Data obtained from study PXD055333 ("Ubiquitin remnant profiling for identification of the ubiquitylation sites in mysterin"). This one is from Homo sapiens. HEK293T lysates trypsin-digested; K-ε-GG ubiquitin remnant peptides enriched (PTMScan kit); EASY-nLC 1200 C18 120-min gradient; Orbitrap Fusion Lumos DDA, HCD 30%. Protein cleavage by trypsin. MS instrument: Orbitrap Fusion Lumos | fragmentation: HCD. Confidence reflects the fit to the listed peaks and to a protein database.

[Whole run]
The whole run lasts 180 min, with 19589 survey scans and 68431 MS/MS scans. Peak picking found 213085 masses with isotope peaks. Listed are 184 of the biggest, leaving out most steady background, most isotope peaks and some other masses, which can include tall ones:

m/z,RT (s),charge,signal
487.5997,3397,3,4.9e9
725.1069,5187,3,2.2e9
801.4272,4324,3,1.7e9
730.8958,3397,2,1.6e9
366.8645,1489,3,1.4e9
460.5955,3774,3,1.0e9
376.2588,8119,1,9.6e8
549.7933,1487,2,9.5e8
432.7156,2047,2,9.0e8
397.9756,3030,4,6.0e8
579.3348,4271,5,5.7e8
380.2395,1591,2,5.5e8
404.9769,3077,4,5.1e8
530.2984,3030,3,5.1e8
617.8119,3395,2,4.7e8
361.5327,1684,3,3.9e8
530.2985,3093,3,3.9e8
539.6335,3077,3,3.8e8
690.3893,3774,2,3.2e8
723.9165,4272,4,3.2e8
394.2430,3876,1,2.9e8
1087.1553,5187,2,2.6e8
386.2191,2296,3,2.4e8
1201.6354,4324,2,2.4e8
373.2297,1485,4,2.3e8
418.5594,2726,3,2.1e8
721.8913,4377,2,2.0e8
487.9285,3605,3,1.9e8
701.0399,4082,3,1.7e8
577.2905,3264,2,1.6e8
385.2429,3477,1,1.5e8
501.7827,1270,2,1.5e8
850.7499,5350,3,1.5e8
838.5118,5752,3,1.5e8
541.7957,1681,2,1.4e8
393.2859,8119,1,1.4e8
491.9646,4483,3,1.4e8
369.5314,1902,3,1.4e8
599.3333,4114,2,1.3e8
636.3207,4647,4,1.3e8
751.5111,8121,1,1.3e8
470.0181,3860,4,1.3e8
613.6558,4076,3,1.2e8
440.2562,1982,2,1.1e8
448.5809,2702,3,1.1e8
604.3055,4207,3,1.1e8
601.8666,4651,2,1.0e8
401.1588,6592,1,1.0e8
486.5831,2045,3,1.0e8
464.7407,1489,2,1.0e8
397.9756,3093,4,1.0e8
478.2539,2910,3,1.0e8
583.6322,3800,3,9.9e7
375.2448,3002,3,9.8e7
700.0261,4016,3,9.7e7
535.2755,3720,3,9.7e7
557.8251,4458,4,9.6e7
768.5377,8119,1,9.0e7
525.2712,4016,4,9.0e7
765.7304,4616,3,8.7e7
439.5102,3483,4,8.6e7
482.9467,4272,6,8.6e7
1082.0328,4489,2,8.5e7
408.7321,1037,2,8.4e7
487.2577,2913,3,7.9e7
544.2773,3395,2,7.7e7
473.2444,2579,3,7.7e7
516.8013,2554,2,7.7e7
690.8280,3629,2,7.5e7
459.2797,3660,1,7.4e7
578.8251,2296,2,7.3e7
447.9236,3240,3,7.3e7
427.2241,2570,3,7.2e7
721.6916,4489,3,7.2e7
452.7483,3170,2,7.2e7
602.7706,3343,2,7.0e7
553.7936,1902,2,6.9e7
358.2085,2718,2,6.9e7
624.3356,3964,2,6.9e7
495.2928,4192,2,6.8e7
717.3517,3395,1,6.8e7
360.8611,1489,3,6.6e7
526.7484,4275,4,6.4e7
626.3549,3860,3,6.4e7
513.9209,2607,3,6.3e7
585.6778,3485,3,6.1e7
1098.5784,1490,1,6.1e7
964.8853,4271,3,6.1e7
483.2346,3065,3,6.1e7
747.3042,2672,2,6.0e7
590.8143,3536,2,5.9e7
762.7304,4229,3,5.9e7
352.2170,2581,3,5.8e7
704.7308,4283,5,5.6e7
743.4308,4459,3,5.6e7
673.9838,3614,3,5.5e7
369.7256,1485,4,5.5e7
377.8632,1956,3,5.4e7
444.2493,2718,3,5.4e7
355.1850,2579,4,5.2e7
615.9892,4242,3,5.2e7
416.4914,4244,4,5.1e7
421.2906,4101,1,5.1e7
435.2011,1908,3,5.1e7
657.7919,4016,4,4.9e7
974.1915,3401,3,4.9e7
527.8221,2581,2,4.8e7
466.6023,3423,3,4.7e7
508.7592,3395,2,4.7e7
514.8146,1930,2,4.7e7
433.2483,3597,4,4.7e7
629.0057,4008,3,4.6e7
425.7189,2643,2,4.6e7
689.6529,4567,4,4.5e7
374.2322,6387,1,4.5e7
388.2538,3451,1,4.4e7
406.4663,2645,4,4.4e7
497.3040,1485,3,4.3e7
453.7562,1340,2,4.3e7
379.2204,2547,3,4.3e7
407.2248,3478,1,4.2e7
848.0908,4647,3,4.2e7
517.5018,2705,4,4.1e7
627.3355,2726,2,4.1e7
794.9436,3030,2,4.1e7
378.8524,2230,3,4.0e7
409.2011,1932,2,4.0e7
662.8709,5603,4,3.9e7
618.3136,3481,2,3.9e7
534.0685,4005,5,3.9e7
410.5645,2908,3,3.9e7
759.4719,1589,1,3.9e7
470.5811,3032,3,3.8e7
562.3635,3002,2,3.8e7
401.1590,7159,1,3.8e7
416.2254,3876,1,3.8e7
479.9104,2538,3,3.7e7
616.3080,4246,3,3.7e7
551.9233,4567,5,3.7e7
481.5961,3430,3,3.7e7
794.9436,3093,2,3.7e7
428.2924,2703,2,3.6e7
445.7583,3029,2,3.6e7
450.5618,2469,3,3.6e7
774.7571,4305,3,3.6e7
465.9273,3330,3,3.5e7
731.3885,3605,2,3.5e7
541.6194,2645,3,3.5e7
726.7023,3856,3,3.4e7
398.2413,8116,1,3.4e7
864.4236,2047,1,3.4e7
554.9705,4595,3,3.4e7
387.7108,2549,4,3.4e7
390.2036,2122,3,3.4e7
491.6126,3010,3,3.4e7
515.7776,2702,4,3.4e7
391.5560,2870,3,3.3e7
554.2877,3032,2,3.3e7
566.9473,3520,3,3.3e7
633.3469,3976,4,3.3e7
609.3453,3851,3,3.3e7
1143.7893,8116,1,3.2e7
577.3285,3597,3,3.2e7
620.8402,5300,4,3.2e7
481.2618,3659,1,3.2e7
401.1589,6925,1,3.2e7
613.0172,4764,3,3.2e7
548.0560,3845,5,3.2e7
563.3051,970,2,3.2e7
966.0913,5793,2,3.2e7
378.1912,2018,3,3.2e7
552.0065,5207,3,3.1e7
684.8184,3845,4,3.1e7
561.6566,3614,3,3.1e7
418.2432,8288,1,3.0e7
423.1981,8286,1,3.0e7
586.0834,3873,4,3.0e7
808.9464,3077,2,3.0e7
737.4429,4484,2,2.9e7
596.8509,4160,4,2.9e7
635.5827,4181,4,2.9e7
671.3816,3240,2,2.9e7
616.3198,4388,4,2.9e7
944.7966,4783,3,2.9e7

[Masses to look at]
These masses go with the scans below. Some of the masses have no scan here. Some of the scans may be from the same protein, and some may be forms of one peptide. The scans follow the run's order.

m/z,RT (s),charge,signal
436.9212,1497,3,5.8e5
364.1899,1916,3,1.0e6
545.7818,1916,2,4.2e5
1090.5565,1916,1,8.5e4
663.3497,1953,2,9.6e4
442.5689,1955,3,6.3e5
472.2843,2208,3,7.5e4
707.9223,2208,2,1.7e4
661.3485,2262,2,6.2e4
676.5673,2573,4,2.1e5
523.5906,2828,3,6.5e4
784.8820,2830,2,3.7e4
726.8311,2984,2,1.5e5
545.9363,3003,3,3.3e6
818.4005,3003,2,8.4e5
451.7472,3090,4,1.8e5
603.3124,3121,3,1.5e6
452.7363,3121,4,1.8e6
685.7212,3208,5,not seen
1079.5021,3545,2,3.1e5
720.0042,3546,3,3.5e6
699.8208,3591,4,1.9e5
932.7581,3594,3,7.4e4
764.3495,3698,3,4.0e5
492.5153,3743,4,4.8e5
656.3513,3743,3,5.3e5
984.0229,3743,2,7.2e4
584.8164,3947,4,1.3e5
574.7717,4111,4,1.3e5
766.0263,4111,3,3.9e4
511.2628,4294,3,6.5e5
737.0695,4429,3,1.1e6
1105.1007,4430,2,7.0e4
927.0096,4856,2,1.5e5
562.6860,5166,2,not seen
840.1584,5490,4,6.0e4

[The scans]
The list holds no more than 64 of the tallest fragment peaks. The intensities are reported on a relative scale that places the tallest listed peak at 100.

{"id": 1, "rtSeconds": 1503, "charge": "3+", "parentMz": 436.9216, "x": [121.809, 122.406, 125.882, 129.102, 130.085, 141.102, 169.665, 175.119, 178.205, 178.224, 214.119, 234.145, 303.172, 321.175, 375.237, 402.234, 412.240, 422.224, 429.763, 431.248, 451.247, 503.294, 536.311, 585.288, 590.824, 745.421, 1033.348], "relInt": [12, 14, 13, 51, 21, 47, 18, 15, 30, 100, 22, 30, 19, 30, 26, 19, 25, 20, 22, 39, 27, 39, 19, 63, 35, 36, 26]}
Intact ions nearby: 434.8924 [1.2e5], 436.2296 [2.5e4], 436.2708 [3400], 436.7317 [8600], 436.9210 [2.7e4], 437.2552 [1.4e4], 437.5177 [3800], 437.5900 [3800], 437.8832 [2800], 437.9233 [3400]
Peak identities: 175.119 -> y1, 375.237 -> y3, 429.763 -> y6++, 431.248 -> precursor-NH3+++, 451.247 -> b4, 503.294 -> y4, 590.824 -> y9++, 745.421 -> y5
What it could be:
- KGQHIK(gg)QLSR (prob. 99%)
Protein: Insulin-like growth factor 2 mRNA-binding protein 1 (IGF2BP1, Q9NZI8)

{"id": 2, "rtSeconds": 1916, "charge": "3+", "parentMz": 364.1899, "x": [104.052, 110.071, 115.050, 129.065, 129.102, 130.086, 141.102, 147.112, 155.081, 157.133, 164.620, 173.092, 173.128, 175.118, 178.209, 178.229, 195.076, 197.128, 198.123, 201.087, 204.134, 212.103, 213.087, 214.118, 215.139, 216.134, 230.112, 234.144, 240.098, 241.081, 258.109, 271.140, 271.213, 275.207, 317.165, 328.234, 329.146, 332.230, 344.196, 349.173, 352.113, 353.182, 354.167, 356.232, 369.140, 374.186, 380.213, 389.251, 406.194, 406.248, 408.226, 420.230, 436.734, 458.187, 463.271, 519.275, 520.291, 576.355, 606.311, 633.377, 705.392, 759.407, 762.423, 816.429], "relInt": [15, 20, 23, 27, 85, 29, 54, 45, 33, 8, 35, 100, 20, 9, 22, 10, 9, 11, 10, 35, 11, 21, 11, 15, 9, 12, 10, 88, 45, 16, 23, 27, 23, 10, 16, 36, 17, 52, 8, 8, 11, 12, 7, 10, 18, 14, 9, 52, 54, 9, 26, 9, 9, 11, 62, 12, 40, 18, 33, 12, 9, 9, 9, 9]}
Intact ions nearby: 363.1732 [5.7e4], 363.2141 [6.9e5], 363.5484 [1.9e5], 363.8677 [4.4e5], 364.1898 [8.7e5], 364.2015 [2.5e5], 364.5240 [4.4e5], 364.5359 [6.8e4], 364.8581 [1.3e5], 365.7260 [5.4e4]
Peak identities: 104.052 -> imm(M), 129.102 -> y1-H2O, 130.086 -> y1-NH3, 147.112 -> y1, 173.092 -> a2, 201.087 -> b2, 329.146 -> b3, 389.251 -> y2, 436.734 -> y6-H2O++, 458.187 -> b4, 520.291 -> y3, 633.377 -> y4, 762.423 -> y5
What it could be:
- AEQEIMK(gg)K (prob. 99%)
Protein: Insulin-like growth factor 2 mRNA-binding protein 1 (IGF2BP1, Q9NZI8)

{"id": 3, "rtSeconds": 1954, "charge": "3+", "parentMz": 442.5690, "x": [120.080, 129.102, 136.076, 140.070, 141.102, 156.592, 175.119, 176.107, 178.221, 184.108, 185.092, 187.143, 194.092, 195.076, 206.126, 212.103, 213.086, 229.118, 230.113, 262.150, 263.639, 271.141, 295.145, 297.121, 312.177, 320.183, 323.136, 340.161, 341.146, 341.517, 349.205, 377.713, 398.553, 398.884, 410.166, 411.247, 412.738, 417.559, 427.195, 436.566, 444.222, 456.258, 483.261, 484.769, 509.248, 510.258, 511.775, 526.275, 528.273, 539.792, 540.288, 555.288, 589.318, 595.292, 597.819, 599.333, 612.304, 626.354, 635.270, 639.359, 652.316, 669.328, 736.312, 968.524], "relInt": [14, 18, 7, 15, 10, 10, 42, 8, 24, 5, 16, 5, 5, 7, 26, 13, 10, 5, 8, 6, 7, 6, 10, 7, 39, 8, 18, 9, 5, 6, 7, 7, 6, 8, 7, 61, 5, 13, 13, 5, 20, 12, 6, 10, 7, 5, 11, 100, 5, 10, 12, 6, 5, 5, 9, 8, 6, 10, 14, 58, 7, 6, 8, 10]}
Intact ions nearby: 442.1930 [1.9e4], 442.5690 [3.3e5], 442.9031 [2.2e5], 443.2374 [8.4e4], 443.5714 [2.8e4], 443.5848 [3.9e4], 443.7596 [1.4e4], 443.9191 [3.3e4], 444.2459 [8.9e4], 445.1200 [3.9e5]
Peak identities: 156.592 -> y2++, 175.119 -> y1, 206.126 -> y3++, 212.103 -> b2-H2O, 213.086 -> b2-NH3, 229.118 -> internal ID, 230.113 -> b2, 263.639 -> y4++, 312.177 -> y2, 320.183 -> y5++, 340.161 -> b3-H2O, 341.146 -> b3-NH3, 411.247 -> y3, 427.195 -> b4-H2O, 436.566 -> precursor-H2O+++, 484.769 -> y7++, 509.248 -> y4-NH3, 526.275 -> y4, 539.792 -> y8-H2O++, 540.288 -> y8-NH3++, 639.359 -> y5, 669.328 -> b5-H2O, 968.524 -> y7
What it could be:
- QTQSK(gg)IDVHR (prob. 99%)
Protein: Insulin-like growth factor 2 mRNA-binding protein 1 (IGF2BP1, Q9NZI8) (or a close relative)

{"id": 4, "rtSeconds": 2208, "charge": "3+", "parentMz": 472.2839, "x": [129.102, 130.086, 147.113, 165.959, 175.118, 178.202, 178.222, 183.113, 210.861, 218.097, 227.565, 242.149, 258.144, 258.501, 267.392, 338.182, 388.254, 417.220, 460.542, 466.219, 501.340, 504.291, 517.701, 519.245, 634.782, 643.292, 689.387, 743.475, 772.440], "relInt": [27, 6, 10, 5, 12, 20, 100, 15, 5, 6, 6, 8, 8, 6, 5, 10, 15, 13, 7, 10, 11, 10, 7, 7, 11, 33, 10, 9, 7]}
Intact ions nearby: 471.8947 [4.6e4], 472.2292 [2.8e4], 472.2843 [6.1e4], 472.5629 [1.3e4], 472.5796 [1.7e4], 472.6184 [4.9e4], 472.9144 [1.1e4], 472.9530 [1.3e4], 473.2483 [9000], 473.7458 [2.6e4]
Peak identities: 129.102 -> y1-H2O, 130.086 -> y1-NH3, 147.113 -> y1, 258.144 -> y2-NH3, 388.254 -> y3, 501.340 -> y4, 743.475 -> y5
What it could be:
- KLQNSTK(gg)ILQK (prob. 90%)
Protein: Alanyl-tRNA editing protein Aarsd1 (AARSD1, Q9BTE6)

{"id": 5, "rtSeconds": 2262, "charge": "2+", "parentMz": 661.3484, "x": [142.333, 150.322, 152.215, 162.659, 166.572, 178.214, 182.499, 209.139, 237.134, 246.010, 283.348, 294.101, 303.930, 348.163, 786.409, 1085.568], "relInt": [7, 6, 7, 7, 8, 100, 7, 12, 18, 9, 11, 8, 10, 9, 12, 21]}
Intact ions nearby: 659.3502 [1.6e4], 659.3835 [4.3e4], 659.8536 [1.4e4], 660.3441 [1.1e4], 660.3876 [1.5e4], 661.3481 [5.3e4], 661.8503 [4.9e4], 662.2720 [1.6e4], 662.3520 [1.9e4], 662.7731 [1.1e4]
Peak identities: 209.139 -> a2, 237.134 -> b2, 348.163 -> b3-H2O, 786.409 -> y5, 1085.568 -> y8
What it could be:
- HVEAVAYYK(gg)K (prob. 50%)
- HVEAVAYYKK(gg) (prob. 10%)
Too few site-determining ions to place the modification firmly.
Protein: Small glutamine-rich tetratricopeptide repeat-containing protein alpha (SGTA, O43765), if the peptide is right

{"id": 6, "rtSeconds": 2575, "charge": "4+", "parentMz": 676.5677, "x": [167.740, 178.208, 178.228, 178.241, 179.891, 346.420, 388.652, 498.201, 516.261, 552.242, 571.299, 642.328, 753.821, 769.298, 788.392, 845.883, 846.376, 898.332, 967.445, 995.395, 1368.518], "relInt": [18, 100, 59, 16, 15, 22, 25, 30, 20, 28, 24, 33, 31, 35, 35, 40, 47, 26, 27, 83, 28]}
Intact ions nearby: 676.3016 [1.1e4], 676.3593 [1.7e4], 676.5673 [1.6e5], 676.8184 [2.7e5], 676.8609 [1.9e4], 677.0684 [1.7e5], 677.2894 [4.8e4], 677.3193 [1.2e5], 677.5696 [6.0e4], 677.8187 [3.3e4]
Peak identities: 498.201 -> y9++, 552.242 -> y5, 642.328 -> b7, 753.821 -> y14++, 769.298 -> y7, 845.883 -> y16++, 995.395 -> y9
What it could be:
- KENAGAAEK(gg)AISVHSTPEGC(cam)SSAC(cam)K (prob. 75%)
- K(gg)ENAGAAEKAISVHSTPEGC(cam)SSAC(cam)K (prob. 15%)
Too few site-determining ions to place the modification firmly.
Protein: Insulin-like growth factor 2 mRNA-binding protein 1 (IGF2BP1, Q9NZI8)

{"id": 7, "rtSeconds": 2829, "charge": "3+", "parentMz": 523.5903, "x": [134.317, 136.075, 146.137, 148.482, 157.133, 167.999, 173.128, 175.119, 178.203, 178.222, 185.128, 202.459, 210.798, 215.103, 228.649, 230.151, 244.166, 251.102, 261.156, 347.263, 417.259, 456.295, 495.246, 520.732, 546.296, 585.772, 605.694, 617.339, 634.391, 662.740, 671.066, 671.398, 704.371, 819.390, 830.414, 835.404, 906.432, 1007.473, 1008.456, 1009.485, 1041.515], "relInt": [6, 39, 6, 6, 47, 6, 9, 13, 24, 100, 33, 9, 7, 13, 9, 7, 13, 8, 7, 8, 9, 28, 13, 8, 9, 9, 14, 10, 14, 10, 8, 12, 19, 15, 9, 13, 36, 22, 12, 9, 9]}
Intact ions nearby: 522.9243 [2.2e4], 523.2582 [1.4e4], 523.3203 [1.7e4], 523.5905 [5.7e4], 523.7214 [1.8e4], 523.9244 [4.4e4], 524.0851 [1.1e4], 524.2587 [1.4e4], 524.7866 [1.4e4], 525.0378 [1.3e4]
Peak identities: 136.075 -> imm(Y), 157.133 -> a2, 175.119 -> y1, 185.128 -> b2, 417.259 -> y2, 546.296 -> y3, 585.772 -> y9++, 617.339 -> y4, 704.371 -> y5, 819.390 -> y6, 906.432 -> y7, 1007.473 -> y8
What it could be:
- ALVDYTSDSAEK(gg)R (prob. 99%)
Protein: Methionine synthase reductase (MTRR, Q9UBK8)

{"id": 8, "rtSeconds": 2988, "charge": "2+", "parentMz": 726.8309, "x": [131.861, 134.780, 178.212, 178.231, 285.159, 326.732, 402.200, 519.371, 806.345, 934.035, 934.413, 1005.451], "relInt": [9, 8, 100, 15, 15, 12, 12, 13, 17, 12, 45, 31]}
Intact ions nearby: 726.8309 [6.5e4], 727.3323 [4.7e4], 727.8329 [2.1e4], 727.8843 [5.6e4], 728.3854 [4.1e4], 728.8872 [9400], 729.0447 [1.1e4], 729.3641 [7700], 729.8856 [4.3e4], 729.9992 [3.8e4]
Peak identities: 285.159 -> b3, 806.345 -> y6, 934.413 -> y8, 1005.451 -> y9
What it could be:
- LGNYAGAVQDC(cam)ER (prob. 90%)
Protein: Small glutamine-rich tetratricopeptide repeat-containing protein alpha (SGTA, O43765)

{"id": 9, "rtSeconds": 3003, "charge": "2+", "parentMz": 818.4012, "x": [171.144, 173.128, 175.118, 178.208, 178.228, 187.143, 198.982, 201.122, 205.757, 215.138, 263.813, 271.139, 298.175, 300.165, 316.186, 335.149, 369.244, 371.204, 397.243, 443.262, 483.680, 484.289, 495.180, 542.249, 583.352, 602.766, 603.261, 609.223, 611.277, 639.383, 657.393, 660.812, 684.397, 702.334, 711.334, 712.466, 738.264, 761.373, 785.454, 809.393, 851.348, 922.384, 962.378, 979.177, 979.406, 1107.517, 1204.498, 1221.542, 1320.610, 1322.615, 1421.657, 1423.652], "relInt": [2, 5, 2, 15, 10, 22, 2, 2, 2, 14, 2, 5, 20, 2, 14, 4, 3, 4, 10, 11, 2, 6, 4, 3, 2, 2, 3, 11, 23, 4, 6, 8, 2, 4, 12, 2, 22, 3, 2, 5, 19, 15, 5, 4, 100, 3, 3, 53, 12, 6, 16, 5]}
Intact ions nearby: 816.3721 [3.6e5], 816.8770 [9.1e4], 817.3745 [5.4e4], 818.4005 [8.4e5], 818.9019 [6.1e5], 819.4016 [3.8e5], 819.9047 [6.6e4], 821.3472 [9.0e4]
Peak identities: 173.128 -> internal TV-CO, 175.118 -> y1, 187.143 -> a2, 201.122 -> internal TV, 215.138 -> b2, 298.175 -> b3-H2O, 300.165 -> internal K(gg)G, 316.186 -> b3, 335.149 -> y2, 371.204 -> internal K(gg)GA, 397.243 -> b4-H2O, 443.262 -> internal TVK(gg), 484.289 -> internal K(gg)GAI, 495.180 -> y3, 602.766 -> y9-NH3++, 609.223 -> y4, 611.277 -> y9++, 639.383 -> b5-H2O, 657.393 -> b5, 660.812 -> y10++, 702.334 -> y11-H2O++, 711.334 -> y11++, 738.264 -> y5, 785.454 -> b7, 809.393 -> precursor-H2O++, 851.348 -> y6, 922.384 -> y7, 962.378 -> y8-NH3, 979.406 -> y8, 1221.542 -> y9, 1320.610 -> y10, 1421.657 -> y11
What it could be:
- TITVK(gg)GAIENC(cam)C(cam)R (prob. 99%)
Protein: Insulin-like growth factor 2 mRNA-binding protein 1 (IGF2BP1, Q9NZI8)

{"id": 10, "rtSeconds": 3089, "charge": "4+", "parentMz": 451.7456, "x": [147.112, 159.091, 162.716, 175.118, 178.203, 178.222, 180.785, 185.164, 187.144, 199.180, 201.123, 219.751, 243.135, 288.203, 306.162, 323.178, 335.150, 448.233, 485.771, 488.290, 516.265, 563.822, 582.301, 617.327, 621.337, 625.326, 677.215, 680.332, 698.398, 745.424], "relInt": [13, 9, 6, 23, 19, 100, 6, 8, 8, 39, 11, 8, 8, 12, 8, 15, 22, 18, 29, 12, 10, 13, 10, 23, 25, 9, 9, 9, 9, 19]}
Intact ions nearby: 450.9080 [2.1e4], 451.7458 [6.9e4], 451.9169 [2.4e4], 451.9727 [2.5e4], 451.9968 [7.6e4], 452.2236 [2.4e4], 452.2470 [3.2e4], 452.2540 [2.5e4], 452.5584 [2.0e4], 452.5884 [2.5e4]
Peak identities: 175.118 -> y1, 199.180 -> a2, 288.203 -> y2, 485.771 -> y8++, 488.290 -> y4, 617.327 -> y5, 745.424 -> y6
What it could be:
- LLSK(gg)YDPQKEAELR (prob. 90%)
Protein: Calponin-2 (CNN2, Q99439)

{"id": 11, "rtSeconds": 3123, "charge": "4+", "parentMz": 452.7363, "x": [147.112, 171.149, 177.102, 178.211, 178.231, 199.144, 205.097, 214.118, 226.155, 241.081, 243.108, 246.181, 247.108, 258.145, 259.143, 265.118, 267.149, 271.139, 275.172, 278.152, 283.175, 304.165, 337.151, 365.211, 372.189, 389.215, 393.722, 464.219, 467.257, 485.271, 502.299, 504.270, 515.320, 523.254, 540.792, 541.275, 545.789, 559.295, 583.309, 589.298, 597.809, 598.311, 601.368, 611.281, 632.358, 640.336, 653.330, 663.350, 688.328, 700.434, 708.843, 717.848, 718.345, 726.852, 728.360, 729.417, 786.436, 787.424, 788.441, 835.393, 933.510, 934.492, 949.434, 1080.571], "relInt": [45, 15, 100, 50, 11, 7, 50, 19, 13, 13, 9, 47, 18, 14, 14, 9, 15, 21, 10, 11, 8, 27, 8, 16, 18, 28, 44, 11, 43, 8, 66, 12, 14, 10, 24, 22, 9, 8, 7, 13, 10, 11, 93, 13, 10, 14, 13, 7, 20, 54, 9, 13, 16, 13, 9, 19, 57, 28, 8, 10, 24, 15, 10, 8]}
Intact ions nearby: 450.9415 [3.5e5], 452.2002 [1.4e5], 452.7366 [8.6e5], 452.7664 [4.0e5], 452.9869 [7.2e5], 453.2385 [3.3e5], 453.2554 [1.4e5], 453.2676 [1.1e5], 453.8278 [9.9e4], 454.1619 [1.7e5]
Peak identities: 147.112 -> y1, 246.181 -> y2, 283.175 -> internal GPK, 365.211 -> y6++, 393.722 -> y7++, 467.257 -> y8++, 485.271 -> b3, 504.270 -> y4, 540.792 -> y9++, 583.309 -> internal PKEEV, 589.298 -> y10-NH3++, 597.809 -> y10++, 598.311 -> y10++ isotope, 632.358 -> y5, 653.330 -> y11-H2O++, 708.843 -> b11-NH3++, 717.848 -> y12-H2O++, 718.345 -> y12-NH3++, 726.852 -> y12++, 728.360 -> b5, 729.417 -> y6, 786.436 -> y7, 933.510 -> y8, 1080.571 -> y9
What it could be:
- LK(gg)EENFFGPKEEVK (prob. 99%)
Protein: Insulin-like growth factor 2 mRNA-binding protein 1 (IGF2BP1, Q9NZI8)

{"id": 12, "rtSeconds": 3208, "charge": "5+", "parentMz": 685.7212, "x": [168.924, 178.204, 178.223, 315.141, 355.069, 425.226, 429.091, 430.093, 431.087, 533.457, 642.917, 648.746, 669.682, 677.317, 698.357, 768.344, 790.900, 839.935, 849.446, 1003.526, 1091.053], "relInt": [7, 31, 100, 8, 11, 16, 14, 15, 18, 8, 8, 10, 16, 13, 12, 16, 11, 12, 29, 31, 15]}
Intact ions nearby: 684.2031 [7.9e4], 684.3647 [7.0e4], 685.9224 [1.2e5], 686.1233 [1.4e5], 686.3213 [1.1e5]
Peak identities: 698.357 -> y17+++, 768.344 -> b7, 839.935 -> y13++, 1003.526 -> y16++
What it could be:
- AMHQAQTMEGC(cam)SSPMVVK(gg)FADTQKDKEQK (prob. 25%)
- AMHQAQTMEGC(cam)SSPMVVKFADTQK(gg)DKEQK (prob. 15%)
- AMHQAQTMEGC(cam)SSPMVVKFADTQKDK(gg)EQK (prob. 15%)
Too few site-determining ions to place the modification firmly.
Protein: CUGBP Elav-like family member 1 (CELF1, Q92879), if the peptide is right

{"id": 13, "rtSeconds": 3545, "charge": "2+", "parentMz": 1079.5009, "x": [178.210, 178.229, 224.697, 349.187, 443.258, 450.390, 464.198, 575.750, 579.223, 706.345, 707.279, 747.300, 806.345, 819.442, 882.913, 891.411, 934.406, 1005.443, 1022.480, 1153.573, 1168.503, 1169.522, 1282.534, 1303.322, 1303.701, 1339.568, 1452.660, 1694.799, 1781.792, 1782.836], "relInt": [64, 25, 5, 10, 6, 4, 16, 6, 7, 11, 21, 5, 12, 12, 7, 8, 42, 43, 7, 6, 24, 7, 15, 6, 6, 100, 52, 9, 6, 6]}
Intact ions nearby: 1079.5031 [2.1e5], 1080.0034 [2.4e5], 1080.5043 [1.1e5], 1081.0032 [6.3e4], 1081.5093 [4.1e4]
Compared with scan 8, the neutral mass is about 705.34 Da heavier. Shared peaks include that scan's y6, y8 and y9.
Peak identities: 443.258 -> internal SK(gg)L, 464.198 -> y3, 575.750 -> y10-H2O++, 579.223 -> y4, 706.345 -> b6, 707.279 -> y5, 806.345 -> y6, 819.442 -> b7, 882.913 -> y15-NH3++, 891.411 -> y15++, 934.406 -> y8, 1005.443 -> y9, 1153.573 -> b10, 1168.503 -> y10, 1282.534 -> y11, 1339.568 -> y12, 1452.660 -> y13, 1694.799 -> b16, 1781.792 -> y15
What it could be:
- AAAYSK(gg)LGNYAGAVQDC(cam)ER (prob. 99%)
Protein: Small glutamine-rich tetratricopeptide repeat-containing protein alpha (SGTA, O43765)

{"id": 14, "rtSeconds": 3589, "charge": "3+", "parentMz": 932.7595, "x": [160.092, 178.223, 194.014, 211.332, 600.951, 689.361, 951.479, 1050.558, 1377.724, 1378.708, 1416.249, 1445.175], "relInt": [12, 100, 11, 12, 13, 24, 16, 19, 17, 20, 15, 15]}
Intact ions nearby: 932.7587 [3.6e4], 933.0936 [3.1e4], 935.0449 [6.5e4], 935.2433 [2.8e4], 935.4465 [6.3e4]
Peak identities: 689.361 -> y11++, 951.479 -> y7, 1050.558 -> y8, 1377.724 -> y11
What it could be:
- AMHQAQTMEGC(cam)SSPMVVK(gg)FADTQK (prob. 55%)
Protein: CUGBP Elav-like family member 1 (CELF1, Q92879), if the peptide is right

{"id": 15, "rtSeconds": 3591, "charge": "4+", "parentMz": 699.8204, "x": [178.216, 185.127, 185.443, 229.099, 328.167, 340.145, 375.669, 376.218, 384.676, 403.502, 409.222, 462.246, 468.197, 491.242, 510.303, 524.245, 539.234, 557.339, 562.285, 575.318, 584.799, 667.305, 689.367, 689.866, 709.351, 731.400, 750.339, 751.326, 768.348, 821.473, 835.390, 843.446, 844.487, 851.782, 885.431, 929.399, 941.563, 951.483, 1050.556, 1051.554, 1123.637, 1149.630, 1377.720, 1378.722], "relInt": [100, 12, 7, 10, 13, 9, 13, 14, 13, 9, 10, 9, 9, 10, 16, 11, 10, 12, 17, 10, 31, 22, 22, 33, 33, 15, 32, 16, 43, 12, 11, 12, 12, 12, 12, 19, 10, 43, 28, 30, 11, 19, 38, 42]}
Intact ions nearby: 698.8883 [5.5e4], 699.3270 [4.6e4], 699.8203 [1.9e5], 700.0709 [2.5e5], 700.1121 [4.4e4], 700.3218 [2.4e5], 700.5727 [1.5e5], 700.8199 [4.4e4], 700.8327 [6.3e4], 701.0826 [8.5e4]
Peak identities: 229.099 -> internal PM, 328.167 -> internal PMV, 340.145 -> b3, 375.669 -> b7-H2O++, 376.218 -> y3, 384.676 -> b7++, 468.197 -> b4, 491.242 -> y4, 539.234 -> b5, 562.285 -> y5, 575.318 -> y9++, 667.305 -> b6, 689.367 -> y11++, 689.866 -> y11++ isotope, 709.351 -> y6, 750.339 -> b7-H2O, 751.326 -> b7-NH3, 768.348 -> b7, 951.483 -> y7, 1050.556 -> y8, 1051.554 -> y8 isotope, 1149.630 -> y9, 1377.720 -> y11, 1378.722 -> y11 isotope
What it could be:
- AMHQAQTMEGC(cam)SSPMVVK(gg)FADTQK (prob. 99%)
Protein: CUGBP Elav-like family member 1 (CELF1, Q92879)

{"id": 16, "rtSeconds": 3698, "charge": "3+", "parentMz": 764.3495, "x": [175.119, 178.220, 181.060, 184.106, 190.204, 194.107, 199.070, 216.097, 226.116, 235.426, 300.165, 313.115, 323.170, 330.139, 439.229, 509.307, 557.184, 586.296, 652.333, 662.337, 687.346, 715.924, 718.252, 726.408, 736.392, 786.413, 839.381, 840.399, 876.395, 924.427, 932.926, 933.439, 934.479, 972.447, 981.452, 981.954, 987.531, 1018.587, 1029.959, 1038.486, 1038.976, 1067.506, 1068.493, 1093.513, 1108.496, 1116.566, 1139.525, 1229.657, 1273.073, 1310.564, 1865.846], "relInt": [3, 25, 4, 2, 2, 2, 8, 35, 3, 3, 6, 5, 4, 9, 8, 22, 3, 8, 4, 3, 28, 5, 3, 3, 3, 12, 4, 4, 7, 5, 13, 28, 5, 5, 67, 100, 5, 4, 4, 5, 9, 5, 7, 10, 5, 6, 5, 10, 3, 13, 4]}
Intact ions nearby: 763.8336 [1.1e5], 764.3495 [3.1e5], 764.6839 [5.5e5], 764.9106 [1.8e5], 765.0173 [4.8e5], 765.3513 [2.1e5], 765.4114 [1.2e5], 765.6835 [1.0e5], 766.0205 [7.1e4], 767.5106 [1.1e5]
Peak identities: 175.119 -> y1, 199.070 -> b2-NH3, 216.097 -> b2, 226.116 -> internal PQ, 300.165 -> internal K(gg)G, 313.115 -> b3-NH3, 323.170 -> internal PPQ, 330.139 -> b3, 439.229 -> y3, 586.296 -> y4, 687.346 -> y5, 786.413 -> y6, 932.926 -> y14++, 972.447 -> y15-H2O++, 981.452 -> y15++, 981.954 -> y15++ isotope, 1029.959 -> y16-NH3++, 1038.486 -> b9, 1093.513 -> y8, 1310.564 -> y10
What it could be:
- SQNPPQSK(gg)GC(cam)C(cam)FVTFYTR (prob. 99%)
Protein: CUGBP Elav-like family member 1 (CELF1, Q92879) (or a close relative)

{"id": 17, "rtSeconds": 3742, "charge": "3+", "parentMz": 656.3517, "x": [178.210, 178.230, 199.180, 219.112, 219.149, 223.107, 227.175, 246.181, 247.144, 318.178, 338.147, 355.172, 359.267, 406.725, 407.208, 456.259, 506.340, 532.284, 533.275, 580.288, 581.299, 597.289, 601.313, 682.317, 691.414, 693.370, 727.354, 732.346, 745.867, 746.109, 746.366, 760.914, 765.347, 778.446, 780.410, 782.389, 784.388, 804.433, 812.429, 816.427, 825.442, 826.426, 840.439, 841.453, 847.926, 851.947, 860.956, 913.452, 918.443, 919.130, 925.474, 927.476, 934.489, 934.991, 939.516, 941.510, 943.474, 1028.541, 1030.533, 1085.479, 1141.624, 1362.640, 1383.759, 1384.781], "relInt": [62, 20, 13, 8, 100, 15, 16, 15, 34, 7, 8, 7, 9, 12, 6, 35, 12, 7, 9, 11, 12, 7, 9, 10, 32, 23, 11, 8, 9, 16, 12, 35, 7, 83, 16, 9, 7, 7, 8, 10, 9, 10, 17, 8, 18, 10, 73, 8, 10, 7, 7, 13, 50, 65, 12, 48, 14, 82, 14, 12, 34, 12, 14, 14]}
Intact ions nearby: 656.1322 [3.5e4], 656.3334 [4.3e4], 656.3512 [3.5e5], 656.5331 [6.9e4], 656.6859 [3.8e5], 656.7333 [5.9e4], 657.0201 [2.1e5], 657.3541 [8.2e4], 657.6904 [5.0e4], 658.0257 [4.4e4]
Peak identities: 219.112 -> internal FA, 219.149 -> a2, 246.181 -> y2, 247.144 -> b2, 318.178 -> b3, 338.147 -> internal AEH, 359.267 -> y3, 580.288 -> internal AEHK(gg), 691.414 -> y6, 760.914 -> y12++, 778.446 -> y7, 816.427 -> y13-H2O++, 825.442 -> y13++, 826.426 -> b6, 851.947 -> y14-H2O++, 860.956 -> y14++, 934.489 -> y15++, 934.991 -> y15++ isotope, 941.510 -> y8, 1028.541 -> y9, 1141.624 -> y10, 1383.759 -> y11
What it could be:
- VFAEHK(gg)ISYSGQFLVK (prob. 99%)
Protein: Insulin-like growth factor 2 mRNA-binding protein 1 (IGF2BP1, Q9NZI8)

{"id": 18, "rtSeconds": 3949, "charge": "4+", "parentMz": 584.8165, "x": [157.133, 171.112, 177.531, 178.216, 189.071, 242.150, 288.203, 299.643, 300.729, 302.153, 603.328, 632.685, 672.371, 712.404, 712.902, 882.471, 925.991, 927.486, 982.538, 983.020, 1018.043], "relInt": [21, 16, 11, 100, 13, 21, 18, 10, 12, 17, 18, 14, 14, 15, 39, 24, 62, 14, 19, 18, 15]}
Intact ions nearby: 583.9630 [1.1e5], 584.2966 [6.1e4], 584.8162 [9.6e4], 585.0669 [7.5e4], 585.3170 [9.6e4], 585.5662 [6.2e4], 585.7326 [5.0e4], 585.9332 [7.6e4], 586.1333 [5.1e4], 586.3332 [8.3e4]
Peak identities: 189.071 -> b2, 242.150 -> internal GLA, 302.153 -> b3, 672.371 -> y5, 882.471 -> y14++, 925.991 -> y15++, 982.538 -> y16++, 1018.043 -> y17++
What it could be:
- MGLALSSLNK(gg)HVEAVAYYKK (prob. 85%)
Protein: Small glutamine-rich tetratricopeptide repeat-containing protein alpha (SGTA, O43765)

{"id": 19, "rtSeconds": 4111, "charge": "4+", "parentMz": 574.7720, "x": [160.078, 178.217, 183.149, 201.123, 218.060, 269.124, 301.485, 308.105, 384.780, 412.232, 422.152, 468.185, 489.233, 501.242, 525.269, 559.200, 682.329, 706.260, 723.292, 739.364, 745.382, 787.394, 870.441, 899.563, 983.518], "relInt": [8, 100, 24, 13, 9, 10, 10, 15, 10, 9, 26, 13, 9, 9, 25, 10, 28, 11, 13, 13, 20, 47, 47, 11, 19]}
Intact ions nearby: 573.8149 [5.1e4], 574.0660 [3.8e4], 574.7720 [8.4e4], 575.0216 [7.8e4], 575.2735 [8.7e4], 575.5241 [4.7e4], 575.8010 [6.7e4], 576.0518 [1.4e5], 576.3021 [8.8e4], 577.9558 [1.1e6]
Peak identities: 201.123 -> y2-NH3, 218.060 -> internal GC(cam), 269.124 -> internal NPG, 308.105 -> b2, 412.232 -> y4, 422.152 -> b3, 525.269 -> y13+++, 559.200 -> b5-NH3, 682.329 -> y11++, 706.260 -> b6-NH3, 723.292 -> b6, 787.394 -> y13++, 870.441 -> y7, 983.518 -> y8
What it could be:
- FC(cam)NPGFPIGC(cam)YITDK(gg)GHAK (prob. 90%)
Protein: Transmembrane 9 superfamily member 2 (TM9SF2, Q99805)

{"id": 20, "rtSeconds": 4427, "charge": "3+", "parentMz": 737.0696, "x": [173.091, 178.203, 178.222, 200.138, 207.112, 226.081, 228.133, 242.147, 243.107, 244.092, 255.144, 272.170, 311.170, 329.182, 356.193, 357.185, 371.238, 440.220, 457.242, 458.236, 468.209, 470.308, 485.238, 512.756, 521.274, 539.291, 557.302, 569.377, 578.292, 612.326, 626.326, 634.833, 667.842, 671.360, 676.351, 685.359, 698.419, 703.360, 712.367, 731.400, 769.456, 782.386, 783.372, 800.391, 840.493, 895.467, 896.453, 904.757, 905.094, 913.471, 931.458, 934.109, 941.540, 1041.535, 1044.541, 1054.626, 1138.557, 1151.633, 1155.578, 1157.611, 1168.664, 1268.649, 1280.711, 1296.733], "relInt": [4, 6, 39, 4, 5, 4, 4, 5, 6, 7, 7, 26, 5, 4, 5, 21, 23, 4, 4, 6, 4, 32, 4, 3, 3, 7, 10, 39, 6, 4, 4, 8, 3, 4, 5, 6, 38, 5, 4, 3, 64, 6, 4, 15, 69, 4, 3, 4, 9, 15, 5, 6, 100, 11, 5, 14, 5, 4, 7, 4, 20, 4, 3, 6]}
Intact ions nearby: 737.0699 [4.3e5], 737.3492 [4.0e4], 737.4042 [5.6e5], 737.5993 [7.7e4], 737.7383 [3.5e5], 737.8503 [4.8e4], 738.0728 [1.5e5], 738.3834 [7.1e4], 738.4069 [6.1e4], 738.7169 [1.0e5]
Peak identities: 173.091 -> internal TA, 200.138 -> internal NL-CO, 226.081 -> internal NE-H2O, 228.133 -> internal NL, 242.147 -> internal LQ, 243.107 -> internal QN, 244.092 -> internal NE, 255.144 -> y2-NH3, 272.170 -> y2, 311.170 -> internal NLT-H2O, 329.182 -> internal NLT, 356.193 -> internal LQN, 357.185 -> b3, 371.238 -> y3, 440.220 -> b4-H2O, 457.242 -> b8++, 458.236 -> b4, 470.308 -> y4, 485.238 -> internal NELQ, 512.756 -> b9-NH3++, 521.274 -> b9++, 539.291 -> b5-H2O, 557.302 -> b5, 569.377 -> y5, 578.292 -> b10++, 626.326 -> b11-NH3++, 634.833 -> b11++, 676.351 -> b12-H2O++, 685.359 -> b12++, 698.419 -> y6, 712.367 -> b13-NH3++, 731.400 -> precursor-NH3+++, 769.456 -> y7, 782.386 -> b7-H2O, 783.372 -> b7-NH3, 800.391 -> b7, 840.493 -> y8, 895.467 -> b8-H2O, 896.453 -> b8-NH3, 913.471 -> b8, 941.540 -> y9, 1041.535 -> b9, 1054.626 -> y10, 1138.557 -> b10-NH3, 1151.633 -> y11-NH3, 1155.578 -> b10, 1168.664 -> y11, 1268.649 -> b11, 1296.733 -> y12
What it could be:
- GGK(gg)TVNELQNLTAAEVVVPR (prob. 99%)
Protein: Insulin-like growth factor 2 mRNA-binding protein 1 (IGF2BP1, Q9NZI8)

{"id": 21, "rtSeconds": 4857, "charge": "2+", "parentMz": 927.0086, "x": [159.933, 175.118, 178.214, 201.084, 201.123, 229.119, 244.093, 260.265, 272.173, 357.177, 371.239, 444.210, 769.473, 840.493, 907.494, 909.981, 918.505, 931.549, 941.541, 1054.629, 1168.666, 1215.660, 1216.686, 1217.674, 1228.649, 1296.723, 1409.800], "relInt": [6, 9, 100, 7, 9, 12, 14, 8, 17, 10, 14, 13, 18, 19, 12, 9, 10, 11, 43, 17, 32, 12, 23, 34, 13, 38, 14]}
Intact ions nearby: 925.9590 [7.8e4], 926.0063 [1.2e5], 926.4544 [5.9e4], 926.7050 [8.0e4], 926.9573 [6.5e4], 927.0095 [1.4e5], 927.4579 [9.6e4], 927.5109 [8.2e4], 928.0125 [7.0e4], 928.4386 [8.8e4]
Compared with scan 20, this peptide measures about 356.18 Da lighter. Recurring here: that scan's y2, y3, y8, y9, y10, y11 and y12. Shifted by that mass: that scan's b5 to 201.123 (b2 here), b7 to 444.210 (b4 here).
Peak identities: 175.118 -> y1, 201.123 -> b2, 229.119 -> internal EV, 244.093 -> internal NE, 272.173 -> y2, 357.177 -> internal NEL, 371.239 -> y3, 444.210 -> b4, 840.493 -> y8, 918.505 -> precursor-NH3++, 941.541 -> y9, 1054.629 -> y10, 1168.666 -> y11, 1296.723 -> y12, 1409.800 -> y13
What it could be:
- TVNELQNLTAAEVVVPR (prob. 99%)
Protein: Insulin-like growth factor 2 mRNA-binding protein 1 (IGF2BP1, Q9NZI8)

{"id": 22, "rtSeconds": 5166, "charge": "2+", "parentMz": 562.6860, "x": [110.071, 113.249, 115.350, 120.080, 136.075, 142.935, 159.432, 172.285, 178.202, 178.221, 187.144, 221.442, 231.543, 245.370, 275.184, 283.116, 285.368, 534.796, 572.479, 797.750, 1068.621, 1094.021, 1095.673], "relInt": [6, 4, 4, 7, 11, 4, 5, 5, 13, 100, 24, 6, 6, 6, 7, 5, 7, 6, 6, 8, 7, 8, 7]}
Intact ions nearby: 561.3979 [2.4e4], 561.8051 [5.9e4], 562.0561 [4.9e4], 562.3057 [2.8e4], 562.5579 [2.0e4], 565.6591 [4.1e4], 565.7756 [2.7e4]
Peak identities: no ion series assigned
What it could be: no peptide assigned

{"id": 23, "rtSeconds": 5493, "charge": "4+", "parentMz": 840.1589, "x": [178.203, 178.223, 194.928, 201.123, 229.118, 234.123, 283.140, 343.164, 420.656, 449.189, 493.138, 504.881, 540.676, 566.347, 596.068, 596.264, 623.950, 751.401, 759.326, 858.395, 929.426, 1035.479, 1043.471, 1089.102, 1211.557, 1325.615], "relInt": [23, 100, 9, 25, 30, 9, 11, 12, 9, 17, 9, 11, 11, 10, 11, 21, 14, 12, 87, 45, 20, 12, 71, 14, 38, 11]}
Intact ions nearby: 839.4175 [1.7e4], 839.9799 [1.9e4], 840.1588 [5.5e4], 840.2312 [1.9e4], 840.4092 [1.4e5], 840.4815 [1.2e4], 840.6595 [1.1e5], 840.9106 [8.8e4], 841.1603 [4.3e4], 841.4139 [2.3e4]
Peak identities: 201.123 -> a2, 229.118 -> b2, 283.140 -> internal NPA, 343.164 -> b3, 449.189 -> y3, 596.264 -> y4, 759.326 -> y5, 858.395 -> y6, 929.426 -> y7, 1043.471 -> y8, 1211.557 -> y10, 1325.615 -> y11
What it could be:
- VENFEAAVHFYGK(gg)AIELNPANAVYFC(cam)NR (prob. 90%)
Protein: Small glutamine-rich tetratricopeptide repeat-containing protein alpha (SGTA, O43765)

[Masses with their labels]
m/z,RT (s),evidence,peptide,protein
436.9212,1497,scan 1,KGQHIK(gg)QLSR,IGF2BP1
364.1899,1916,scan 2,AEQEIMK(gg)K,IGF2BP1
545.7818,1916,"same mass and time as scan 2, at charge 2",AEQEIMK(gg)K,IGF2BP1
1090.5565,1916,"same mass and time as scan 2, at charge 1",AEQEIMK(gg)K,IGF2BP1
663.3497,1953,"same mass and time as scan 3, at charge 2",QTQSK(gg)IDVHR,IGF2BP1 (or a close relative)
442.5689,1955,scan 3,QTQSK(gg)IDVHR,IGF2BP1 (or a close relative)
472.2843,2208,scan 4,KLQNSTK(gg)ILQK,AARSD1
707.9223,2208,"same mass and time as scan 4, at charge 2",KLQNSTK(gg)ILQK,AARSD1
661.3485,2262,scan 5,HVEAVAYYK(gg)K (only a guess),"SGTA, if the peptide is right"
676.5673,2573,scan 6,KENAGAAEK(gg)AISVHSTPEGC(cam)SSAC(cam)K (site uncertain),IGF2BP1
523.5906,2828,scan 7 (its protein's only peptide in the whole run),ALVDYTSDSAEK(gg)R,MTRR (rests on one peptide)
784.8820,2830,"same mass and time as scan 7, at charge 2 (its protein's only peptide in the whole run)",ALVDYTSDSAEK(gg)R,MTRR (rests on one peptide)
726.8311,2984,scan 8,LGNYAGAVQDC(cam)ER,SGTA
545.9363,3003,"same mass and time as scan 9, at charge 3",TITVK(gg)GAIENC(cam)C(cam)R,IGF2BP1
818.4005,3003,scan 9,TITVK(gg)GAIENC(cam)C(cam)R,IGF2BP1
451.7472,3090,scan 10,LLSK(gg)YDPQKEAELR,CNN2
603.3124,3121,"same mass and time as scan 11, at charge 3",LK(gg)EENFFGPKEEVK,IGF2BP1
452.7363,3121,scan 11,LK(gg)EENFFGPKEEVK,IGF2BP1
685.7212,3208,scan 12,AMHQAQTMEGC(cam)SSPMVVK(gg)FADTQKDKEQK (only a guess),"CELF1, if the peptide is right"
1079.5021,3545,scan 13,AAAYSK(gg)LGNYAGAVQDC(cam)ER,SGTA
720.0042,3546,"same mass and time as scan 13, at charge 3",AAAYSK(gg)LGNYAGAVQDC(cam)ER,SGTA
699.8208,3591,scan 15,AMHQAQTMEGC(cam)SSPMVVK(gg)FADTQK,CELF1
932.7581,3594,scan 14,AMHQAQTMEGC(cam)SSPMVVK(gg)FADTQK (uncertain),"CELF1, if the peptide is right"
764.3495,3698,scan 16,SQNPPQSK(gg)GC(cam)C(cam)FVTFYTR,CELF1 (or a close relative)
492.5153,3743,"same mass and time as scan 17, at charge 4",VFAEHK(gg)ISYSGQFLVK,IGF2BP1
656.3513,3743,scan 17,VFAEHK(gg)ISYSGQFLVK,IGF2BP1
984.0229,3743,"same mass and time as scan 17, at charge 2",VFAEHK(gg)ISYSGQFLVK,IGF2BP1
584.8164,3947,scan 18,MGLALSSLNK(gg)HVEAVAYYKK,SGTA
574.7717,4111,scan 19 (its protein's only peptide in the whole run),FC(cam)NPGFPIGC(cam)YITDK(gg)GHAK,TM9SF2 (rests on one peptide)
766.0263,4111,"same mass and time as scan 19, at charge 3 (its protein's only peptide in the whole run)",FC(cam)NPGFPIGC(cam)YITDK(gg)GHAK,TM9SF2 (rests on one peptide)
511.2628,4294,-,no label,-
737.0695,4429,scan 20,GGK(gg)TVNELQNLTAAEVVVPR,IGF2BP1
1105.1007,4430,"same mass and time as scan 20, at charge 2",GGK(gg)TVNELQNLTAAEVVVPR,IGF2BP1
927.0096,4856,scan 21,TVNELQNLTAAEVVVPR,IGF2BP1
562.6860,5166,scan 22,no label,-
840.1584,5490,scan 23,VENFEAAVHFYGK(gg)AIELNPANAVYFC(cam)NR,SGTA

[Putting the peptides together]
- Scans 1, 2, 3, 6, 9, 11, 17, 20 and 21: 9 peptides of Insulin-like growth factor 2 mRNA-binding protein 1 (IGF2BP1, Q9NZI8). These scans cover residues 21-36, 224-258, 326-346, 424-433, 474-487 and 506-525 of its 577 residues. 1 of the peptides could also come from a close relative.
- Scans 8, 13, 18 and 23: 4 peptides of Small glutamine-rich tetratricopeptide repeat-containing protein alpha (SGTA, O43765). These scans cover residues 104-150 and 165-184 of its 313 residues. Scan 5 may belong here too.
- Scans 15 and 16: 2 peptides of CUGBP Elav-like family member 1 (CELF1, Q92879). These scans cover residues 52-69 and 167-190 of its 486 residues. 1 of the peptides could also come from a close relative. Scans 12 and 14 may belong here too.